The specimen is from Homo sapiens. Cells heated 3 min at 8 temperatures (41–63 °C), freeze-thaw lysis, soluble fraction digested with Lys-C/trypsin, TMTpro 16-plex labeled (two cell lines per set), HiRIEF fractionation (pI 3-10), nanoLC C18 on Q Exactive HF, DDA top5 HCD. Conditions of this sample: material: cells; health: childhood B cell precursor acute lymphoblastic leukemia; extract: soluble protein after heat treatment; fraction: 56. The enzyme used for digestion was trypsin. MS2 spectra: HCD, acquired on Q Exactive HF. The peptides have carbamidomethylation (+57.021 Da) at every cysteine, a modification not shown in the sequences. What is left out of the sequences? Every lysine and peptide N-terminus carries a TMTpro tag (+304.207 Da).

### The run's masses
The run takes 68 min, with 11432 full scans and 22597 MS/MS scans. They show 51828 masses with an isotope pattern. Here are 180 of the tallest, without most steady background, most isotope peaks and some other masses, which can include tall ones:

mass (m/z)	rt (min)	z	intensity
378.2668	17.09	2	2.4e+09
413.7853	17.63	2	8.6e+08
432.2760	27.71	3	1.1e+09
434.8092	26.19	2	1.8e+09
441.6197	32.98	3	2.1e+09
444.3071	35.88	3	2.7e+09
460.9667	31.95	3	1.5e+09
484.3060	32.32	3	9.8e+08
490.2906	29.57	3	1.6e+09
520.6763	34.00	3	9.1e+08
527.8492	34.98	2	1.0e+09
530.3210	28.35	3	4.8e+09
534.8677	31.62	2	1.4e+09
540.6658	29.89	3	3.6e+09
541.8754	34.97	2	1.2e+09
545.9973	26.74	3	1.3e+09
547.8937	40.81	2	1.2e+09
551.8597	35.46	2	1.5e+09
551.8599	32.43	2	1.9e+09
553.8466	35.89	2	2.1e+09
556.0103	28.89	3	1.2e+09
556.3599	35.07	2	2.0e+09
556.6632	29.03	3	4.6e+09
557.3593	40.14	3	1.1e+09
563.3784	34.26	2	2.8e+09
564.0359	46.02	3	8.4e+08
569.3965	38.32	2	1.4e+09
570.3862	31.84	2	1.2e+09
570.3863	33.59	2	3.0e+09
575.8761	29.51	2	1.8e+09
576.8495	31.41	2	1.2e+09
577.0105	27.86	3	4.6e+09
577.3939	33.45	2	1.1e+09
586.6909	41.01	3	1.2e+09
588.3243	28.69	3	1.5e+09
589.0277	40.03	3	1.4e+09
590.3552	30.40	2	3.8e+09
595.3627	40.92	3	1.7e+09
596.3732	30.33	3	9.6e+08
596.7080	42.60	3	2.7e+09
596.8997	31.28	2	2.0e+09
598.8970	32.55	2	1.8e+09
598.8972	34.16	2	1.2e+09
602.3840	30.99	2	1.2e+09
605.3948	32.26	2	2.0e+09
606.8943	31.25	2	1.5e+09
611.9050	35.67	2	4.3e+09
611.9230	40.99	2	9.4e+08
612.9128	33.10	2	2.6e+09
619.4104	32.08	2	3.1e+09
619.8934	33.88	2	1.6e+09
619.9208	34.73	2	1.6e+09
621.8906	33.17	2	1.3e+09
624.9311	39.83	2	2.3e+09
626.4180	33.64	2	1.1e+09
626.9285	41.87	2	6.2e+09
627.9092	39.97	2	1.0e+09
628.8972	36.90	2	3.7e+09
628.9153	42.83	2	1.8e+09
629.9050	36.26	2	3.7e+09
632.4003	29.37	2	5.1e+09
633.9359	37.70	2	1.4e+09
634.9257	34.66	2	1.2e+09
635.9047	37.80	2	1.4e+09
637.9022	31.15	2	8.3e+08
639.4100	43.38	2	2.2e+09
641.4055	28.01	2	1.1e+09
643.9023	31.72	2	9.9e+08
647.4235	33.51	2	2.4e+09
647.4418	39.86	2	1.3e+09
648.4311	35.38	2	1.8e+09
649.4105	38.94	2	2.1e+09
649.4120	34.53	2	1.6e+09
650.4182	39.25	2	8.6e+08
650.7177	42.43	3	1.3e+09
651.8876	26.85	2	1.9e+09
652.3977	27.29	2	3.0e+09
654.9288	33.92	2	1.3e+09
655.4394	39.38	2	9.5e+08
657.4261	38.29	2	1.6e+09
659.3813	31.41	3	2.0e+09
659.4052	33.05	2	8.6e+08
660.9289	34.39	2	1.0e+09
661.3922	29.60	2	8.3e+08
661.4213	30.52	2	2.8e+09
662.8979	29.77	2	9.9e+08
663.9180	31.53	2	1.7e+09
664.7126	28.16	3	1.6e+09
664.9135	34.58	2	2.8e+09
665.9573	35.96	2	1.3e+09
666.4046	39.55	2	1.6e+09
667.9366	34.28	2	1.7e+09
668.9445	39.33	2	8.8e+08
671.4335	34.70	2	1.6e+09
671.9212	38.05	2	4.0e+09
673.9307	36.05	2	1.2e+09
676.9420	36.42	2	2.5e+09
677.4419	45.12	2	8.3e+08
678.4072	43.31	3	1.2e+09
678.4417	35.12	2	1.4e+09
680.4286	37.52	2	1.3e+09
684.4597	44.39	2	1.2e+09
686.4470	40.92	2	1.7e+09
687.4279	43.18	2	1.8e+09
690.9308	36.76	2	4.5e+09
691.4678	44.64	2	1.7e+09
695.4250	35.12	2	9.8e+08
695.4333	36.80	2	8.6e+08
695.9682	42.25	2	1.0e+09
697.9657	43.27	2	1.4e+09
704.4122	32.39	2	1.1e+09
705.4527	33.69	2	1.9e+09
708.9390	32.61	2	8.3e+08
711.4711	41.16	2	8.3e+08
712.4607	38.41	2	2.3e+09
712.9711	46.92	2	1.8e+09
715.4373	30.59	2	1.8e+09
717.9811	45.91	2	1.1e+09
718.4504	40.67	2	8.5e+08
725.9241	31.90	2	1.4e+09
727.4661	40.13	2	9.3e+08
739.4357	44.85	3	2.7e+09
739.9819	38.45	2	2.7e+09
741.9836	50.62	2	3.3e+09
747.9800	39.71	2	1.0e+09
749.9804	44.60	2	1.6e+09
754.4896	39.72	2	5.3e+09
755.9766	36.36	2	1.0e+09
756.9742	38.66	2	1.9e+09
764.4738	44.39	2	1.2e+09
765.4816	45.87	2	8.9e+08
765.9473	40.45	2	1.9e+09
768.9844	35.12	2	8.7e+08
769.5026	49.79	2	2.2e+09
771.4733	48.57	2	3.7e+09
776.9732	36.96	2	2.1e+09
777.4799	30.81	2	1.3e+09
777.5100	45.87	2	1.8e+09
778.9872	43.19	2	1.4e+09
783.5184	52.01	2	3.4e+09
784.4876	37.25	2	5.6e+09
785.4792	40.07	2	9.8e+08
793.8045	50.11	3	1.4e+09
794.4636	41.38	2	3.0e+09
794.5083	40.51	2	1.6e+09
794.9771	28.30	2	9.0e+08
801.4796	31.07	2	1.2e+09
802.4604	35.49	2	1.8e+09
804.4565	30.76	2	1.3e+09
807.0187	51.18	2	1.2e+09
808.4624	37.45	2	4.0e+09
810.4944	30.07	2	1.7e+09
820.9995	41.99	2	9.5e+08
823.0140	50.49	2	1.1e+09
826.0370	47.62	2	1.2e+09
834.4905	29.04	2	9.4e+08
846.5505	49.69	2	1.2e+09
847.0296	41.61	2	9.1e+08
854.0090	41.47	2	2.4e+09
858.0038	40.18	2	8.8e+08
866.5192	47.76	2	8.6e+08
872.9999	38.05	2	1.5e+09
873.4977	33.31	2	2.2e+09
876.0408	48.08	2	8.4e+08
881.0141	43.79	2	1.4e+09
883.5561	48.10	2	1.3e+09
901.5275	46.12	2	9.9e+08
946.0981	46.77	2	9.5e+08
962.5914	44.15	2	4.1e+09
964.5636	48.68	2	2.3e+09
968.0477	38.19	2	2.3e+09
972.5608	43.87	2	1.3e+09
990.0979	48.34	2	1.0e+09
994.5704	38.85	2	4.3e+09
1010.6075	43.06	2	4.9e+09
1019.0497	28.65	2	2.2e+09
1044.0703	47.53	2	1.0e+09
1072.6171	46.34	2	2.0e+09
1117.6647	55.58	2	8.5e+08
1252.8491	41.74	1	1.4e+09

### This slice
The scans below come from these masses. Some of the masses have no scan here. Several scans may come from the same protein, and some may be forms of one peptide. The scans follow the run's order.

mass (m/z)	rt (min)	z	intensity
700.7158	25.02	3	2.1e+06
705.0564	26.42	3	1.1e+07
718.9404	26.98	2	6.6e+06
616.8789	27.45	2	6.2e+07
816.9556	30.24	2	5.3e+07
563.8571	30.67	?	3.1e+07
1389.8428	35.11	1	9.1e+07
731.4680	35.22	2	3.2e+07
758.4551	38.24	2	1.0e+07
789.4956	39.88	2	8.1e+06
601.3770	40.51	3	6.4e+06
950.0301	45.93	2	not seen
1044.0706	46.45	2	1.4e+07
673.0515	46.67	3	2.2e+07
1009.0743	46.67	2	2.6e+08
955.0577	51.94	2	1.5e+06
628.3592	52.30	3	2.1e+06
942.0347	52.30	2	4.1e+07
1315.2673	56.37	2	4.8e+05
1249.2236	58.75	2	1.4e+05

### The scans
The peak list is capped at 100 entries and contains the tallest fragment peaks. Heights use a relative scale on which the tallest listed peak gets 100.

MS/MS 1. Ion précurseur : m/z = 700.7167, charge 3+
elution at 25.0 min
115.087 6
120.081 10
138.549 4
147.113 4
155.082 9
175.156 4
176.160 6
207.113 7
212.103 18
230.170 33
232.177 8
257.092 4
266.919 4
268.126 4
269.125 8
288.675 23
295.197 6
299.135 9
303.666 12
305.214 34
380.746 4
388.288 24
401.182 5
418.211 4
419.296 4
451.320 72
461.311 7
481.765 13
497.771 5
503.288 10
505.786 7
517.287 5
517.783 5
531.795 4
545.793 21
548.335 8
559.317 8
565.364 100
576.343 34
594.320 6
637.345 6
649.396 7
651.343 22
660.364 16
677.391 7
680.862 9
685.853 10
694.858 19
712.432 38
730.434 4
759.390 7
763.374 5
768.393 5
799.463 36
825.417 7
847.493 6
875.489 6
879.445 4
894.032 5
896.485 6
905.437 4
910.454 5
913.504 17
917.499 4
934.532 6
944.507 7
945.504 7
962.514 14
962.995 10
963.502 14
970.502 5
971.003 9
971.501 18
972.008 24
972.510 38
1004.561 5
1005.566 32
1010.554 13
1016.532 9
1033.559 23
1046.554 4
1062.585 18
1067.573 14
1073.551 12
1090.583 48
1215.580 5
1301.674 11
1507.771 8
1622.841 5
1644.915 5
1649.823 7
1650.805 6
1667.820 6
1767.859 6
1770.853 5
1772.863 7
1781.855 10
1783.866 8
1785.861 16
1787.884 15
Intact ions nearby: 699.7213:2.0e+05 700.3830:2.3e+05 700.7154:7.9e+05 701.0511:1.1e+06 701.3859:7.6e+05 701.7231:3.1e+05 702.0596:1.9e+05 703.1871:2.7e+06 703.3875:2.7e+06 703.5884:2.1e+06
Interpretation: RDTPTSAGPNSFNK
How sure: 0.99
Source protein: PEST proteolytic signal-containing nuclear protein (PCNP, Q8WW12)
What each peak is:
451.320 → y(1)
565.364 → y(2)
712.432 → y(3)
799.463 → y(4)
913.504 → y(5)
1010.554 → y(6)
505.786 → y(6) 2+
1067.573 → y(7)
461.311 → b(1)
576.343 → b(2)
288.675 → b(2) 2+
677.391 → b(3)
875.489 → b(5)
962.514 → b(6)
481.765 → b(6) 2+
1033.559 → b(7)
517.287 → b(7) 2+
1090.583 → b(8)
545.793 → b(8) 2+
594.320 → b(9) 2+
1301.674 → b(10)
651.343 → b(10) 2+
694.858 → b(11) 2+
768.393 → b(12) 2+
1649.823 → b(13)
825.417 → b(13) 2+
548.335 → y(2)-NH3
896.485 → y(5)-NH3
1507.771 → y(12)-NH3
559.317 → b(2)-NH3
660.364 → b(3)-NH3
944.507 → b(6)-H2O
945.504 → b(6)-NH3
1016.532 → b(7)-NH3
1073.551 → b(8)-NH3
685.853 → b(11)-H2O 2+
759.390 → b(12)-H2O 2+
649.396 → a(3)
847.493 → a(5)
934.532 → a(6)
1005.566 → a(7)
1062.585 → a(8)
155.082 → internal GP
212.103 → internal PN
269.125 → internal GPN
299.135 → internal PNS
120.081 → Imm-F
305.214 → intact tag

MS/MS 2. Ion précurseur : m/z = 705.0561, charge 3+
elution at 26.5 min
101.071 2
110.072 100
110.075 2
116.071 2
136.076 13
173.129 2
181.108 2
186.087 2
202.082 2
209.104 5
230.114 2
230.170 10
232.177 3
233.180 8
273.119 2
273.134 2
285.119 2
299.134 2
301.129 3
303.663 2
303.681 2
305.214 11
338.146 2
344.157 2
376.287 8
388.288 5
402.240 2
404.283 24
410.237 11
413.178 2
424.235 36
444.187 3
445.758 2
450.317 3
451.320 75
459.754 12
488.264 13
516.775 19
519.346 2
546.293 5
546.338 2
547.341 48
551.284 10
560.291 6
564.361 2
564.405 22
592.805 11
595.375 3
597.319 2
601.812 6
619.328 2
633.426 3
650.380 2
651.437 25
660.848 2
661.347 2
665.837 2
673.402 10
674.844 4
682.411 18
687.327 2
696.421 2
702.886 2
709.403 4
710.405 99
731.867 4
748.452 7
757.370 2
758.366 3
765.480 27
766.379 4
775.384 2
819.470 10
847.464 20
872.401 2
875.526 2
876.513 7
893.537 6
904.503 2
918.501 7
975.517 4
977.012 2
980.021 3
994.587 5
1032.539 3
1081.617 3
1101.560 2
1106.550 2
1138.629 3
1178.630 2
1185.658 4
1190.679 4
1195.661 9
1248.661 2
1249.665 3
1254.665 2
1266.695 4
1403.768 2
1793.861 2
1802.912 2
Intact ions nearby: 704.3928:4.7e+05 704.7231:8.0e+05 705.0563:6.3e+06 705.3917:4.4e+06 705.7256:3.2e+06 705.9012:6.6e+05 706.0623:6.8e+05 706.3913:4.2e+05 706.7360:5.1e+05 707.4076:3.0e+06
Interpretation: VE[Methyl]YHAGGSTQNSIK
How sure: 0.90
Source protein: Adenosine kinase (ADK, P55263)
What each peak is:
451.320 → y(1)
564.405 → y(2)
651.437 → y(3)
765.480 → y(4)
893.537 → y(5)
994.587 → y(6)
1081.617 → y(7)
1138.629 → y(8)
1195.661 → y(9)
1266.695 → y(10)
1403.768 → y(11)
404.283 → b(1)
547.341 → b(2)
710.405 → b(3)
847.464 → b(4)
424.235 → b(4) 2+
918.501 → b(5)
459.754 → b(5) 2+
975.517 → b(6)
488.264 → b(6) 2+
1032.539 → b(7)
516.775 → b(7) 2+
560.291 → b(8) 2+
674.844 → b(10) 2+
731.867 → b(11) 2+
775.384 → b(12) 2+
633.426 → y(3)-H2O
748.452 → y(4)-NH3
875.526 → y(5)-H2O
876.513 → y(5)-NH3
1178.630 → y(9)-NH3
1249.665 → y(10)-NH3
1101.560 → b(8)-H2O
551.284 → b(8)-H2O 2+
601.812 → b(9)-H2O 2+
665.837 → b(10)-H2O 2+
766.379 → b(12)-H2O 2+
376.287 → a(1)
519.346 → a(2)
682.411 → a(3)
819.470 → a(4)
181.108 → internal HA-CO
186.087 → internal AGG
202.082 → internal NS
209.104 → internal HA
230.114 → internal TQ
273.119 → internal AGGS
273.134 → internal YH-CO
301.129 → internal YH
344.157 → internal TQN
444.187 → internal E[Methyl]YH
101.071 → Imm-Q
110.072 → Imm-H
136.076 → Imm-Y
305.214 → intact tag

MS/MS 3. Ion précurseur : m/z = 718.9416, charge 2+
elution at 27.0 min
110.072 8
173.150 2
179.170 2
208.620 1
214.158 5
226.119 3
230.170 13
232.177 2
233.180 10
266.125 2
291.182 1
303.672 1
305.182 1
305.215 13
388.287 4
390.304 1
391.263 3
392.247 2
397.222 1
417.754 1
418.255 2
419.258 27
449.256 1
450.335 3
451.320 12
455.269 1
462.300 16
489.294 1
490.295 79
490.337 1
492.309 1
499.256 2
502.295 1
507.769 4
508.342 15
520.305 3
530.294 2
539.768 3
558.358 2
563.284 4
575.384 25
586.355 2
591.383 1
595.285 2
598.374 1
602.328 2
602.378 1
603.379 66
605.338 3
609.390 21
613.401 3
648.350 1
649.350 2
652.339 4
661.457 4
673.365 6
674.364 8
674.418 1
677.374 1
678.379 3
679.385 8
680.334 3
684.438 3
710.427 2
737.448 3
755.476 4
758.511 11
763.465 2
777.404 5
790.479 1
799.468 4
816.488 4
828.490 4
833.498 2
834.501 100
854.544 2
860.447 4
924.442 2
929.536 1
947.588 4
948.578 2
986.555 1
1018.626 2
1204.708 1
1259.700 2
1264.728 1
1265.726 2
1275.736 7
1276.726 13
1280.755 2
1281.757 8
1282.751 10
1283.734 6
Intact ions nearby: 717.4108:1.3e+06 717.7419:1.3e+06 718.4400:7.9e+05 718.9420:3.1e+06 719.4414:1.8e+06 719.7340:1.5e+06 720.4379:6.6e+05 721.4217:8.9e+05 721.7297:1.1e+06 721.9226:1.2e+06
Interpretation: NAIPQTGK
How sure: 0.99
Source protein: Nuclear transcription factor Y subunit beta (NFYB, P25208)
What each peak is:
451.320 → y(1)
508.342 → y(2)
609.390 → y(3)
737.448 → y(4)
834.501 → y(5)
417.754 → y(5) 2+
947.588 → y(6)
1018.626 → y(7)
419.258 → b(1)
490.295 → b(2)
603.379 → b(3)
828.490 → b(5)
929.536 → b(6)
986.555 → b(7)
591.383 → y(3)-H2O
816.488 → y(5)-H2O
586.355 → b(3)-NH3
391.263 → a(1)
462.300 → a(2)
575.384 → a(3)
710.427 → precursor-NH3 2+
226.119 → internal PQ
305.215 → intact tag

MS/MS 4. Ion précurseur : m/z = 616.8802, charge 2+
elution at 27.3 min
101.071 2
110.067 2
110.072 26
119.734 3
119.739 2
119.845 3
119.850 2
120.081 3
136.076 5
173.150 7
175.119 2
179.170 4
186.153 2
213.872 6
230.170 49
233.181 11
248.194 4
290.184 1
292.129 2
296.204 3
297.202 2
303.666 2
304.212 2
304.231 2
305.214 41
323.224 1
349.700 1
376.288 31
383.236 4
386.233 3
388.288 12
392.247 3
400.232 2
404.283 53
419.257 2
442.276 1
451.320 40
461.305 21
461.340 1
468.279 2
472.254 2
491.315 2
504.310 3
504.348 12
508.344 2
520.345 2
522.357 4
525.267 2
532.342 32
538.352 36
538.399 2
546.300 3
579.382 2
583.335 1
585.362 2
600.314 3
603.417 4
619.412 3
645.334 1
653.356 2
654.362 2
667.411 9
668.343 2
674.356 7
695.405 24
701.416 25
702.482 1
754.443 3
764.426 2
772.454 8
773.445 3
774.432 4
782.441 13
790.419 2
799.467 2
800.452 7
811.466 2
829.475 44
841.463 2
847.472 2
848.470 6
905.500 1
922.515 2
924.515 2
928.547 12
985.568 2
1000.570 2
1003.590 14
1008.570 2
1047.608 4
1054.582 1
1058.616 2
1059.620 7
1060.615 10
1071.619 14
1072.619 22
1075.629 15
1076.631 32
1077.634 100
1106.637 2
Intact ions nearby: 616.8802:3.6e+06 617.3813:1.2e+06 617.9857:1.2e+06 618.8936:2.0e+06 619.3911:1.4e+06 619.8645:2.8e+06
Interpretation: no peptide assigned

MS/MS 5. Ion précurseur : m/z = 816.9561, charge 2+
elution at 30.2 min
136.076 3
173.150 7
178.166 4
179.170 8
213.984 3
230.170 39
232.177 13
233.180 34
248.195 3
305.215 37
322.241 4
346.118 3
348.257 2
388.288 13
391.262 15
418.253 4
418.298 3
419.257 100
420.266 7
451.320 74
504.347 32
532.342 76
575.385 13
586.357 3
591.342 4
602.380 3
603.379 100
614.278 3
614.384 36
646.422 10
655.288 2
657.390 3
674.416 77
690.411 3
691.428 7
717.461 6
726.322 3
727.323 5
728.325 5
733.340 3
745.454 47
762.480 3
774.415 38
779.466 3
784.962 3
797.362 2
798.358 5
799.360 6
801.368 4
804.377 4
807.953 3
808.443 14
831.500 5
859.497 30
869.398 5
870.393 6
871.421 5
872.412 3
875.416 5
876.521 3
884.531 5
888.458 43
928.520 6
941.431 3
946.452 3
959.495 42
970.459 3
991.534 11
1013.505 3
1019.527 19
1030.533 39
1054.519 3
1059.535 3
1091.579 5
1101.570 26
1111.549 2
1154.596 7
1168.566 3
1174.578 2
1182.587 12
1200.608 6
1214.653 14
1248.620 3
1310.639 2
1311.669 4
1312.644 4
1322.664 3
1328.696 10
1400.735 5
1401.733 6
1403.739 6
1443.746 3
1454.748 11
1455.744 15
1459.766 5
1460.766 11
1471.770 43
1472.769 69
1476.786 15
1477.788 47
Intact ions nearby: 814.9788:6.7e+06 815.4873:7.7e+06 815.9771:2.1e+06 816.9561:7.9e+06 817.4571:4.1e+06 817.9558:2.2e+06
Interpretation: NLAAANCYK
How sure: 0.99
Source protein: Adenosine kinase (ADK, P55263)
What each peak is:
451.320 → y(1)
614.384 → y(2)
774.415 → y(3)
888.458 → y(4)
959.495 → y(5)
1030.533 → y(6)
1101.570 → y(7)
1214.653 → y(8)
419.257 → b(1)
532.342 → b(2)
603.379 → b(3)
674.416 → b(4)
745.454 → b(5)
859.497 → b(6)
1019.527 → b(7)
1182.587 → b(8)
1013.505 → y(6)-NH3
586.357 → b(3)-NH3
657.390 → b(4)-NH3
391.262 → a(1)
504.347 → a(2)
575.385 → a(3)
646.422 → a(4)
717.461 → a(5)
831.500 → a(6)
991.534 → a(7)
1154.596 → a(8)
807.953 → precursor-H2O 2+
808.443 → precursor-NH3 2+
346.118 → internal ANC
136.076 → Imm-Y
305.215 → intact tag

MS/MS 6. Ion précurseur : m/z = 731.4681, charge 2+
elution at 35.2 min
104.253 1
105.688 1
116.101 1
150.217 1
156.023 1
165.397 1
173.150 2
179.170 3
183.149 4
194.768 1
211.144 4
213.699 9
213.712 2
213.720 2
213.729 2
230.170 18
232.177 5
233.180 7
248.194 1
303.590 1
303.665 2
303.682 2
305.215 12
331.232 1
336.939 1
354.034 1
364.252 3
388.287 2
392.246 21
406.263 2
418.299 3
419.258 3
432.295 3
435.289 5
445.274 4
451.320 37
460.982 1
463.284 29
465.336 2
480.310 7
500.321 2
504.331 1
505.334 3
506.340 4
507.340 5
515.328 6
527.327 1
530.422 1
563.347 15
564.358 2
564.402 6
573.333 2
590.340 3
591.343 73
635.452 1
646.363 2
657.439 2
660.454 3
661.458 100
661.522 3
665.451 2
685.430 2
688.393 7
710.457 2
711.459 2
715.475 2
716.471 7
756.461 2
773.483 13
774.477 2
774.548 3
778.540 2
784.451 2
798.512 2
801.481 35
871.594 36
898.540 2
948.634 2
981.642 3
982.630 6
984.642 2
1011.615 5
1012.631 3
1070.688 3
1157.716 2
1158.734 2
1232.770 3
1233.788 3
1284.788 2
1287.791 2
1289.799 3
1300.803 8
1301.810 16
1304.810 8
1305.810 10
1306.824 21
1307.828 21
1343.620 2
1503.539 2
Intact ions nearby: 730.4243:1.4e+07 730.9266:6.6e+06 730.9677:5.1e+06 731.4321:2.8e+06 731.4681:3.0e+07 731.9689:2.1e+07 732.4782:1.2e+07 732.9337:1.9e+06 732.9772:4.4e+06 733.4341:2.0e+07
Interpretation: SAQPLPLK
How sure: 0.99
Source protein: Apoptotic chromatin condensation inducer in the nucleus (ACIN1, Q9UKV3)
What each peak is:
451.320 → y(1)
564.402 → y(2)
661.458 → y(3)
774.548 → y(4)
871.594 → y(5)
1070.688 → y(7)
392.246 → b(1)
463.284 → b(2)
591.343 → b(3)
688.393 → b(4)
801.481 → b(5)
898.540 → b(6)
1011.615 → b(7)
982.630 → y(6)-NH3
445.274 → b(2)-H2O
573.333 → b(3)-H2O
784.451 → b(5)-NH3
364.252 → a(1)
435.289 → a(2)
563.347 → a(3)
773.483 → a(5)
183.149 → internal PL-CO
211.144 → internal PL
305.215 → intact tag

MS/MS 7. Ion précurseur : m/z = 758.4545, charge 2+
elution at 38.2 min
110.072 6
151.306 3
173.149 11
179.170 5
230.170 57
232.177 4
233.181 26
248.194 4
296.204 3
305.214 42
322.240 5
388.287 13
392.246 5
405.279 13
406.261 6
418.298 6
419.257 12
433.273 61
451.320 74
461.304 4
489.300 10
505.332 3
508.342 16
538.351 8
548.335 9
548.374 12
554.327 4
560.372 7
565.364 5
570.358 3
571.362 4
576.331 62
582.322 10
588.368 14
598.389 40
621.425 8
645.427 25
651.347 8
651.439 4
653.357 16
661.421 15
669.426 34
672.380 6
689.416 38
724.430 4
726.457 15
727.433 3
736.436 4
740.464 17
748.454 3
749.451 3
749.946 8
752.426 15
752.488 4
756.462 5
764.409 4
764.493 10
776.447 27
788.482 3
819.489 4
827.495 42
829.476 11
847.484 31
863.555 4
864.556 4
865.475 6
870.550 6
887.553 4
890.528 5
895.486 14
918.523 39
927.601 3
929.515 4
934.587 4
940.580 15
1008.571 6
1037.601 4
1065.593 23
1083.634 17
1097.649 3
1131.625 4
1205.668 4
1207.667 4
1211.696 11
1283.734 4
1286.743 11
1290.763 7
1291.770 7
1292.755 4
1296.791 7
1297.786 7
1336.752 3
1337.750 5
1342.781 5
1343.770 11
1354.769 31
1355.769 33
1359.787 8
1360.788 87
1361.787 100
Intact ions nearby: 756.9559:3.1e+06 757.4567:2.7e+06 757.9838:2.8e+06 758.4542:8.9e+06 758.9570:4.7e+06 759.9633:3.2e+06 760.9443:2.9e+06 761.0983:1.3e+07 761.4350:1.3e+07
Interpretation: QE[Methyl]ISAAFK
How sure: 0.90
Source protein: Annexin A5 (ANXA5, P08758)
What each peak is:
451.320 → y(1)
598.389 → y(2)
669.426 → y(3)
740.464 → y(4)
827.495 → y(5)
940.580 → y(6)
1083.634 → y(7)
433.273 → b(1)
576.331 → b(2)
689.416 → b(3)
776.447 → b(4)
847.484 → b(5)
918.523 → b(6)
1065.593 → b(7)
829.476 → b(5)-H2O
405.279 → a(1)
548.335 → a(2)
661.421 → a(3)
748.454 → a(4)
819.489 → a(5)
890.528 → a(6)
1037.601 → a(7)
749.451 → precursor-H2O 2+
749.946 → precursor-NH3 2+
305.214 → intact tag

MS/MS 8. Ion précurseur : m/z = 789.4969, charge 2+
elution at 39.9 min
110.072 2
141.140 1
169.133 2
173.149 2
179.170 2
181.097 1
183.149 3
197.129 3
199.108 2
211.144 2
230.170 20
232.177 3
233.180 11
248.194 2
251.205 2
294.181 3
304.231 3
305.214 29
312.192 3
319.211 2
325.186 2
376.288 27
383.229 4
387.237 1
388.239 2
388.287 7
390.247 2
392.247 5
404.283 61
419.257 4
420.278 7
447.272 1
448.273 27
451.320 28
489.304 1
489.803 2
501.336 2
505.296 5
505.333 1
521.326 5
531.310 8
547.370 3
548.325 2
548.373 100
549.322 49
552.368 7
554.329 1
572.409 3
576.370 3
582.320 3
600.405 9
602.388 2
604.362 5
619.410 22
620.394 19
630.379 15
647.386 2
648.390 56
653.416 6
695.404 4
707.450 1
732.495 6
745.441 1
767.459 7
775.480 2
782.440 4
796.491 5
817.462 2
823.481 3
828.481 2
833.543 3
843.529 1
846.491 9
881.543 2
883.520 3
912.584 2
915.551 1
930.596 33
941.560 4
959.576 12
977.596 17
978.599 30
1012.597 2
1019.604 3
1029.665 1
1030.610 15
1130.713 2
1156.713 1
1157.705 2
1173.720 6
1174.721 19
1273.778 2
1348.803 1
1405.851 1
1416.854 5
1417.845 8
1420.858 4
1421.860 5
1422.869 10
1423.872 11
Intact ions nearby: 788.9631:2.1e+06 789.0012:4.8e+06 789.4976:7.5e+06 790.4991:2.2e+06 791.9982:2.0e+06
Interpretation: E[Methyl]TVPTLAPK
How sure: 0.90
Source protein: PEST proteolytic signal-containing nuclear protein (PCNP, Q8WW12)
What each peak is:
451.320 → y(1)
548.373 → y(2)
619.410 → y(3)
732.495 → y(4)
833.543 → y(5)
930.596 → y(6)
1029.665 → y(7)
1130.713 → y(8)
448.273 → b(1)
549.322 → b(2)
648.390 → b(3)
745.441 → b(4)
846.491 → b(5)
959.576 → b(6)
1030.610 → b(7)
602.388 → y(3)-NH3
912.584 → y(6)-H2O
531.310 → b(2)-H2O
630.379 → b(3)-H2O
828.481 → b(5)-H2O
941.560 → b(6)-H2O
1012.597 → b(7)-H2O
420.278 → a(1)
521.326 → a(2)
620.394 → a(3)
169.133 → internal VP-CO
181.097 → internal PT-H2O
197.129 → internal VP
199.108 → internal PT
294.181 → internal PTL-H2O
312.192 → internal PTL
383.229 → internal PTLA
305.214 → intact tag

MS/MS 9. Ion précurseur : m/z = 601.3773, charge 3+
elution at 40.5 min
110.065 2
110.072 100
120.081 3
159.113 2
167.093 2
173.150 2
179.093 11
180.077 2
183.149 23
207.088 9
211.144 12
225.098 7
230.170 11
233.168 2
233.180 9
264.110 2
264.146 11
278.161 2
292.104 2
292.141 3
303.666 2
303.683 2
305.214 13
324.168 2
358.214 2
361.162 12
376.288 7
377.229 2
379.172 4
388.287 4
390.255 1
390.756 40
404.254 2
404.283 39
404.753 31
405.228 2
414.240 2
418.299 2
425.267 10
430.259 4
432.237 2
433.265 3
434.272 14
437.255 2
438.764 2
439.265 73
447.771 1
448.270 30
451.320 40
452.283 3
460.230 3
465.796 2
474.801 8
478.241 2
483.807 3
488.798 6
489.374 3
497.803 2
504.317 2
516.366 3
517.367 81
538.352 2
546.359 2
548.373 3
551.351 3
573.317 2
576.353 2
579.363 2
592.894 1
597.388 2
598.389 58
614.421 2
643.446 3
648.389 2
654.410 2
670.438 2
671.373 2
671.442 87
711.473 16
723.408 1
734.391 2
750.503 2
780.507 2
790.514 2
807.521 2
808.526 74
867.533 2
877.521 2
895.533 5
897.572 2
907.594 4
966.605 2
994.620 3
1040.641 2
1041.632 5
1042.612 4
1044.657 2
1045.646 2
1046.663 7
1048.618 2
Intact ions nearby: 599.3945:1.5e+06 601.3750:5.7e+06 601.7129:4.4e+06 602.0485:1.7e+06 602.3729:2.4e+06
Interpretation: VLPGHSVPLFK
How sure: 0.99
Source protein: DNA topoisomerase 2-binding protein 1 (TOPBP1, Q92547)
What each peak is:
451.320 → y(1)
598.389 → y(2)
711.473 → y(3)
808.526 → y(4)
907.594 → y(5)
404.283 → b(1)
517.367 → b(2)
614.421 → b(3)
671.442 → b(4)
404.753 → b(5) 2+
895.533 → b(6)
448.270 → b(6) 2+
497.803 → b(7) 2+
790.514 → y(4)-H2O
877.521 → b(6)-H2O
439.265 → b(6)-H2O 2+
488.798 → b(7)-H2O 2+
376.288 → a(1)
489.374 → a(2)
643.446 → a(4)
867.533 → a(6)
183.149 → internal LP-CO
207.088 → internal HS-H2O
211.144 → internal LP
225.098 → internal HS
292.141 → internal PGH
324.168 → internal HSV
358.214 → internal PLF
379.172 → internal PGHS
478.241 → internal PGHSV
110.072 → Imm-H
120.081 → Imm-F
305.214 → intact tag

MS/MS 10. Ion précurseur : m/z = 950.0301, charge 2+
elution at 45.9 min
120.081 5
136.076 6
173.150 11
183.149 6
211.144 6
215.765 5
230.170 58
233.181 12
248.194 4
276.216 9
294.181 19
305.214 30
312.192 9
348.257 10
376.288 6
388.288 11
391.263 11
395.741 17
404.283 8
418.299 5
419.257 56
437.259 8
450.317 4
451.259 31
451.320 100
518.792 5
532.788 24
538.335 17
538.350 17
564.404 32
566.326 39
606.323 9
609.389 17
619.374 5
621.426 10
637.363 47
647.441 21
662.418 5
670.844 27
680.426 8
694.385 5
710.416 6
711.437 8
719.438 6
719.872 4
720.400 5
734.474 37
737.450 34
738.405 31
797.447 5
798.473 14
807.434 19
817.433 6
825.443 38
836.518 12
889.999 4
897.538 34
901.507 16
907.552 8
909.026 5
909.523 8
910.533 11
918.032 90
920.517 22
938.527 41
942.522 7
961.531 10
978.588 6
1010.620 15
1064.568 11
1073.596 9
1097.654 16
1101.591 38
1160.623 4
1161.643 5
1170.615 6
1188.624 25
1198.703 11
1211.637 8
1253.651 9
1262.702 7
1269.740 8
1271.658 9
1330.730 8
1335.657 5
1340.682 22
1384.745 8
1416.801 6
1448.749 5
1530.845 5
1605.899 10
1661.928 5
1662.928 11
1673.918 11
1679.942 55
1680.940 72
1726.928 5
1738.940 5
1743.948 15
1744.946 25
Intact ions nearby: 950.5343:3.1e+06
Interpretation: NFATSLYSM[Oxidation]IK
How sure: 0.99
Source protein: Annexin A5 (ANXA5, P08758)
What each peak is:
451.320 → y(1)
564.404 → y(2)
711.437 → y(3)
798.473 → y(4)
961.531 → y(5)
1161.643 → y(7)
1262.702 → y(8)
419.257 → b(1)
566.326 → b(2)
637.363 → b(3)
738.405 → b(4)
825.443 → b(5)
938.527 → b(6)
1101.591 → b(7)
1188.624 → b(8)
1335.657 → b(9)
1448.749 → b(10)
647.441 → y(3)-CH4SO
734.474 → y(4)-CH4SO
897.538 → y(5)-CH4SO
1010.620 → y(6)-CH4SO
1097.654 → y(7)-CH4SO
1198.703 → y(8)-CH4SO
1269.740 → y(9)-CH4SO
1416.801 → y(10)-CH4SO
720.400 → b(4)-H2O
807.434 → b(5)-H2O
920.517 → b(6)-H2O
1170.615 → b(8)-H2O
1271.658 → b(9)-CH4SO
1384.745 → b(10)-CH4SO
391.263 → a(1)
538.335 → a(2)
710.416 → a(4)
797.447 → a(5)
910.533 → a(6)
1073.596 → a(7)
1160.623 → a(8)
918.032 → precursor-CH4SO 2+
120.081 → Imm-F
136.076 → Imm-Y
305.214 → intact tag

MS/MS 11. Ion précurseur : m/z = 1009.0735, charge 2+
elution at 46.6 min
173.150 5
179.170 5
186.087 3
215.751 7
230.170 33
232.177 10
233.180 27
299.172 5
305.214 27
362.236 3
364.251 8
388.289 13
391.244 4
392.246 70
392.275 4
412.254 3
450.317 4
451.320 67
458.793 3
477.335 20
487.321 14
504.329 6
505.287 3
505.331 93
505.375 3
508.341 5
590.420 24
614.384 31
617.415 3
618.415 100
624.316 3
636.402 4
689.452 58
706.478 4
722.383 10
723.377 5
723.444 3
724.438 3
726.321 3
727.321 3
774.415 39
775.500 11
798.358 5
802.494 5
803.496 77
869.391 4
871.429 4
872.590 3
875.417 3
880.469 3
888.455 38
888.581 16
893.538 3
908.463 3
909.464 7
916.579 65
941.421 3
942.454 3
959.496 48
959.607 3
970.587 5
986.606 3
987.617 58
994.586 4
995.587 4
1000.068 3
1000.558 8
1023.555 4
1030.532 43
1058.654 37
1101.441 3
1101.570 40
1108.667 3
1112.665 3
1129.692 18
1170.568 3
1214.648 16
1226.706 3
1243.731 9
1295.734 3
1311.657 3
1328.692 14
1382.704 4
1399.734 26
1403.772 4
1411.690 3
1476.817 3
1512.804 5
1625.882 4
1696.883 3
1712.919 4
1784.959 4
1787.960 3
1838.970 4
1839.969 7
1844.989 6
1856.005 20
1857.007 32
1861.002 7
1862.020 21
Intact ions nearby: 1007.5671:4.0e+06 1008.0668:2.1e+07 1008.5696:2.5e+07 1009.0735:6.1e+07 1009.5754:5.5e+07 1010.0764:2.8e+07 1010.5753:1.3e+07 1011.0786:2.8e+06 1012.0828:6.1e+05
Relative to scan 5, the neutral mass is about 384.23 Da heavier. The peaks in common include scan 5's y(1), y(2), y(3), y(4), y(5), y(6), y(7) and y(8). Shifted by that mass: that scan's b(1) to 803.496 (b(5) here), b(2) to 916.579 (b(6) here), b(3) to 987.617 (b(7) here), b(4) to 1058.654 (b(8) here), b(5) to 1129.692 (b(9) here).
Interpretation: SLIANLAAANCYK
How sure: 0.99
Source protein: Adenosine kinase (ADK, P55263)
What each peak is:
451.320 → y(1)
614.384 → y(2)
774.415 → y(3)
888.455 → y(4)
959.496 → y(5)
1030.532 → y(6)
1101.570 → y(7)
1214.648 → y(8)
1328.692 → y(9)
1399.734 → y(10)
392.246 → b(1)
505.331 → b(2)
618.415 → b(3)
689.452 → b(4)
803.496 → b(5)
916.579 → b(6)
987.617 → b(7)
1058.654 → b(8)
1129.692 → b(9)
1243.731 → b(10)
1403.772 → b(11)
871.429 → y(4)-NH3
1382.704 → y(10)-NH3
487.321 → b(2)-H2O
970.587 → b(7)-NH3
1112.665 → b(9)-NH3
1226.706 → b(10)-NH3
364.251 → a(1)
477.335 → a(2)
590.420 → a(3)
775.500 → a(5)
888.581 → a(6)
1000.068 → precursor-H2O 2+
1000.558 → precursor-NH3 2+
186.087 → internal AN
299.172 → internal IAN
412.254 → internal LIAN
305.214 → intact tag

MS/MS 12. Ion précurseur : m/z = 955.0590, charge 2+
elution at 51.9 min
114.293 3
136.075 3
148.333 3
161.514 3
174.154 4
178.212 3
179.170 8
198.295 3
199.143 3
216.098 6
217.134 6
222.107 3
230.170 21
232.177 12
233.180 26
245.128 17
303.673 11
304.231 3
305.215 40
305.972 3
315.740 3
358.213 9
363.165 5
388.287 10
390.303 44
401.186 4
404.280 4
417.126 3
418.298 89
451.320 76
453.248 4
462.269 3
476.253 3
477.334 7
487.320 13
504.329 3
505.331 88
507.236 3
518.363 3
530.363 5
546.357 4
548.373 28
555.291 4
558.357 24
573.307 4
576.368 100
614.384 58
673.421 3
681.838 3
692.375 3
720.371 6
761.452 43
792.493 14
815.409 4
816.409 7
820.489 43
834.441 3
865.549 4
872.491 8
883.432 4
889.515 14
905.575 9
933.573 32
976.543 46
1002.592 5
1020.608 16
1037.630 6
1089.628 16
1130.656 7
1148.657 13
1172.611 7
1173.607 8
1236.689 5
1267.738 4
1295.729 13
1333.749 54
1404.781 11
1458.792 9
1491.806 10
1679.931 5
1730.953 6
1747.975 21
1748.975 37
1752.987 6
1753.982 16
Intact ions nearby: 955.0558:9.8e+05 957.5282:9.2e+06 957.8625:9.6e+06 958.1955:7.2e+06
Interpretation: LSAPFISQFYK
How sure: 0.99
Source protein: Adenosine kinase (ADK, P55263)
What each peak is:
451.320 → y(1)
614.384 → y(2)
761.452 → y(3)
889.515 → y(4)
976.543 → y(5)
1089.628 → y(6)
1236.689 → y(7)
1333.749 → y(8)
1404.781 → y(9)
1491.806 → y(10)
418.298 → b(1)
505.331 → b(2)
576.368 → b(3)
673.421 → b(4)
820.489 → b(5)
933.573 → b(6)
1020.608 → b(7)
1148.657 → b(8)
1295.729 → b(9)
1458.792 → b(10)
872.491 → y(4)-NH3
487.320 → b(2)-H2O
558.357 → b(3)-H2O
1002.592 → b(7)-H2O
1130.656 → b(8)-H2O
390.303 → a(1)
477.334 → a(2)
548.373 → a(3)
792.493 → a(5)
905.575 → a(6)
1267.738 → a(9)
216.098 → internal SQ
217.134 → internal PF-CO
245.128 → internal PF
358.213 → internal PFI
363.165 → internal SQF
476.253 → internal FISQ
573.307 → internal PFISQ
720.371 → internal PFISQF
136.075 → Imm-Y
305.215 → intact tag

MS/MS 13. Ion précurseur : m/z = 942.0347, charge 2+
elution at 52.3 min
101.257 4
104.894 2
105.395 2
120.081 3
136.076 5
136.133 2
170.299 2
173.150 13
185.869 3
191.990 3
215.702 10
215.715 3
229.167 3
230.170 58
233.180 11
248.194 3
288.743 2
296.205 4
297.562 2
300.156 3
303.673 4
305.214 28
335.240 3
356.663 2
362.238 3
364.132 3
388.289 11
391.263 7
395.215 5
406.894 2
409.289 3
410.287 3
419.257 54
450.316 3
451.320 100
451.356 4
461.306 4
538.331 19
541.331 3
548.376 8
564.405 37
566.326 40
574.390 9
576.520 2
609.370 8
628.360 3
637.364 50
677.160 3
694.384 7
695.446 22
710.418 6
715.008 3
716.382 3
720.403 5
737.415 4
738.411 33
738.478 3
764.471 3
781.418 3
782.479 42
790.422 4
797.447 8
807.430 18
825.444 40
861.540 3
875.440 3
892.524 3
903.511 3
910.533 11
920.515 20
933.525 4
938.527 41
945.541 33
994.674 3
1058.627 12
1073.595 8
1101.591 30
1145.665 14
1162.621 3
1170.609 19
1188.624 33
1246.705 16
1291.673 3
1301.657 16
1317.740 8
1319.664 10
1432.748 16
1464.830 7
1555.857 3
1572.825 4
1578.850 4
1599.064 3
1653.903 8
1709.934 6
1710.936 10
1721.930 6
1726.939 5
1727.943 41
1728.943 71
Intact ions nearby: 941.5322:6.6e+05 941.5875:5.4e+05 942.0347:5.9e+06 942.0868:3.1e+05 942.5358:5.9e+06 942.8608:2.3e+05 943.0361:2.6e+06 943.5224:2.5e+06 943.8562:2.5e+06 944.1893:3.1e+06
Relative to scan 10, the neutral mass is about 15.99 Da lighter. The peaks in common include scan 10's b(3), b(4), b(5), b(6), b(7), b(8), y(1) and y(2). Shifted by that mass: that scan's b(9) to 1319.664, b(10) to 1432.748, y(3) to 695.446, y(4) to 782.479, y(5) to 945.541.
Interpretation: NFATSLYSMIK
How sure: 0.99
Source protein: Annexin A5 (ANXA5, P08758)
What each peak is:
451.320 → y(1)
564.405 → y(2)
695.446 → y(3)
782.479 → y(4)
945.541 → y(5)
1058.627 → y(6)
1145.665 → y(7)
1246.705 → y(8)
1317.740 → y(9)
419.257 → b(1)
566.326 → b(2)
637.364 → b(3)
738.411 → b(4)
825.444 → b(5)
938.527 → b(6)
1101.591 → b(7)
1188.624 → b(8)
1319.664 → b(9)
1432.748 → b(10)
764.471 → y(4)-H2O
720.403 → b(4)-H2O
807.430 → b(5)-H2O
920.515 → b(6)-H2O
1170.609 → b(8)-H2O
1301.657 → b(9)-H2O
391.263 → a(1)
538.331 → a(2)
609.370 → a(3)
710.418 → a(4)
797.447 → a(5)
910.533 → a(6)
1073.595 → a(7)
1291.673 → a(9)
933.525 → precursor-NH3 2+
120.081 → Imm-F
136.076 → Imm-Y
305.214 → intact tag

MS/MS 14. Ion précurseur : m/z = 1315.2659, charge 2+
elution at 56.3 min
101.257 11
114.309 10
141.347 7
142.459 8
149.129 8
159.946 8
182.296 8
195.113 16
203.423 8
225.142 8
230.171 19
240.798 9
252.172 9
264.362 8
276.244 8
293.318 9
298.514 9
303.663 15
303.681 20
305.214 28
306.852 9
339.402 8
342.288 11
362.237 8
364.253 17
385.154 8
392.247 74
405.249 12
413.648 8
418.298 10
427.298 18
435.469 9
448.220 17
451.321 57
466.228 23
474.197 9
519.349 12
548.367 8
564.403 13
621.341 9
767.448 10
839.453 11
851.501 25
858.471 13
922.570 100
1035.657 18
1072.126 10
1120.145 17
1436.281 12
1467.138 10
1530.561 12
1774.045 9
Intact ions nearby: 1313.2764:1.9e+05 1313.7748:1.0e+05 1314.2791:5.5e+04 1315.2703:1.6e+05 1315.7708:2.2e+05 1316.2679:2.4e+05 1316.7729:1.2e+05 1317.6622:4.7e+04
Interpretation: unassigned

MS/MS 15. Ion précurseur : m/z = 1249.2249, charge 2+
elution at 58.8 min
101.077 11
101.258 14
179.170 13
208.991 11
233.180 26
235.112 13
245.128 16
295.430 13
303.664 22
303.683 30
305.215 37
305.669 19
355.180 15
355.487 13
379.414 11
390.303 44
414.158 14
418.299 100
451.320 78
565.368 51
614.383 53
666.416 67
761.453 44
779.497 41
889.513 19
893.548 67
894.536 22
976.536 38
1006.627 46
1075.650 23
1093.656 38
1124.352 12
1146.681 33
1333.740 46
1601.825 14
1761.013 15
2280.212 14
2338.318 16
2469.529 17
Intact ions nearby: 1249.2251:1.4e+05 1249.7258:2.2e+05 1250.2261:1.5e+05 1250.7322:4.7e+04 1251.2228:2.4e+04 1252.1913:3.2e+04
Relative to scan 12, this peptide measures about 588.33 Da heavier. Recurring here: that scan's b(1), y(1), y(2), y(3), y(4), y(5) and y(8). Moved by the same mass: scan 12's b(2) to 1093.656 (b(7) here).
Interpretation: IFTLNLSAPFISQFYK
How sure: 0.99
Source protein: Adenosine kinase (ADK, P55263)
What each peak is:
451.320 → y(1)
614.383 → y(2)
761.453 → y(3)
889.513 → y(4)
976.536 → y(5)
1333.740 → y(8)
418.299 → b(1)
565.368 → b(2)
666.416 → b(3)
779.497 → b(4)
893.548 → b(5)
1006.627 → b(6)
1093.656 → b(7)
1075.650 → b(7)-H2O
1146.681 → b(8)-H2O
390.303 → a(1)
245.128 → internal PF
305.215 → intact tag

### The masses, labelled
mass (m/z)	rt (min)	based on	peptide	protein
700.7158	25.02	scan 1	RDTPTSAGPNSFNK	PCNP
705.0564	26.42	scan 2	VE[Methyl]YHAGGSTQNSIK	ADK
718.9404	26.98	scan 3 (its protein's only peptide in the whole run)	NAIPQTGK	NFYB (rests on one peptide)
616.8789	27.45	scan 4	no label	-
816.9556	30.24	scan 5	NLAAANCYK	ADK
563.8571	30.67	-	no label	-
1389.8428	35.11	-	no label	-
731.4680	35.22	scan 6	SAQPLPLK	ACIN1
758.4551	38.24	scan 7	QE[Methyl]ISAAFK	ANXA5
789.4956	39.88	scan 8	E[Methyl]TVPTLAPK	PCNP
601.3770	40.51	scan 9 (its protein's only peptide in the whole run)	VLPGHSVPLFK	TOPBP1 (rests on one peptide)
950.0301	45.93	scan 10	NFATSLYSM[Oxidation]IK	ANXA5
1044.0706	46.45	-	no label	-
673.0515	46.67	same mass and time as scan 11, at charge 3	SLIANLAAANCYK	ADK
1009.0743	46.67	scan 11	SLIANLAAANCYK	ADK
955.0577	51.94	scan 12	LSAPFISQFYK	ADK
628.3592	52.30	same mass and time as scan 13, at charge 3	NFATSLYSMIK	ANXA5
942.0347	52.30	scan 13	NFATSLYSMIK	ANXA5
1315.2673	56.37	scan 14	no label	-
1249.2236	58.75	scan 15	IFTLNLSAPFISQFYK	ADK

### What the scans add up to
- Scans 1 and 8: 2 peptides of PEST proteolytic signal-containing nuclear protein (PCNP, Q8WW12). These scans cover residues 97-105 and 137-150 of its 178 residues.
- Scans 2, 5, 11, 12 and 15: 5 peptides of Adenosine kinase (ADK, P55263). These scans cover residues 75-88, 150-162 and 209-224 of its 362 residues.
- Scans 7, 10 and 13: 2 peptides of Annexin A5 (ANXA5, P08758). These scans cover residues 51-58 and 291-301 of its 320 residues.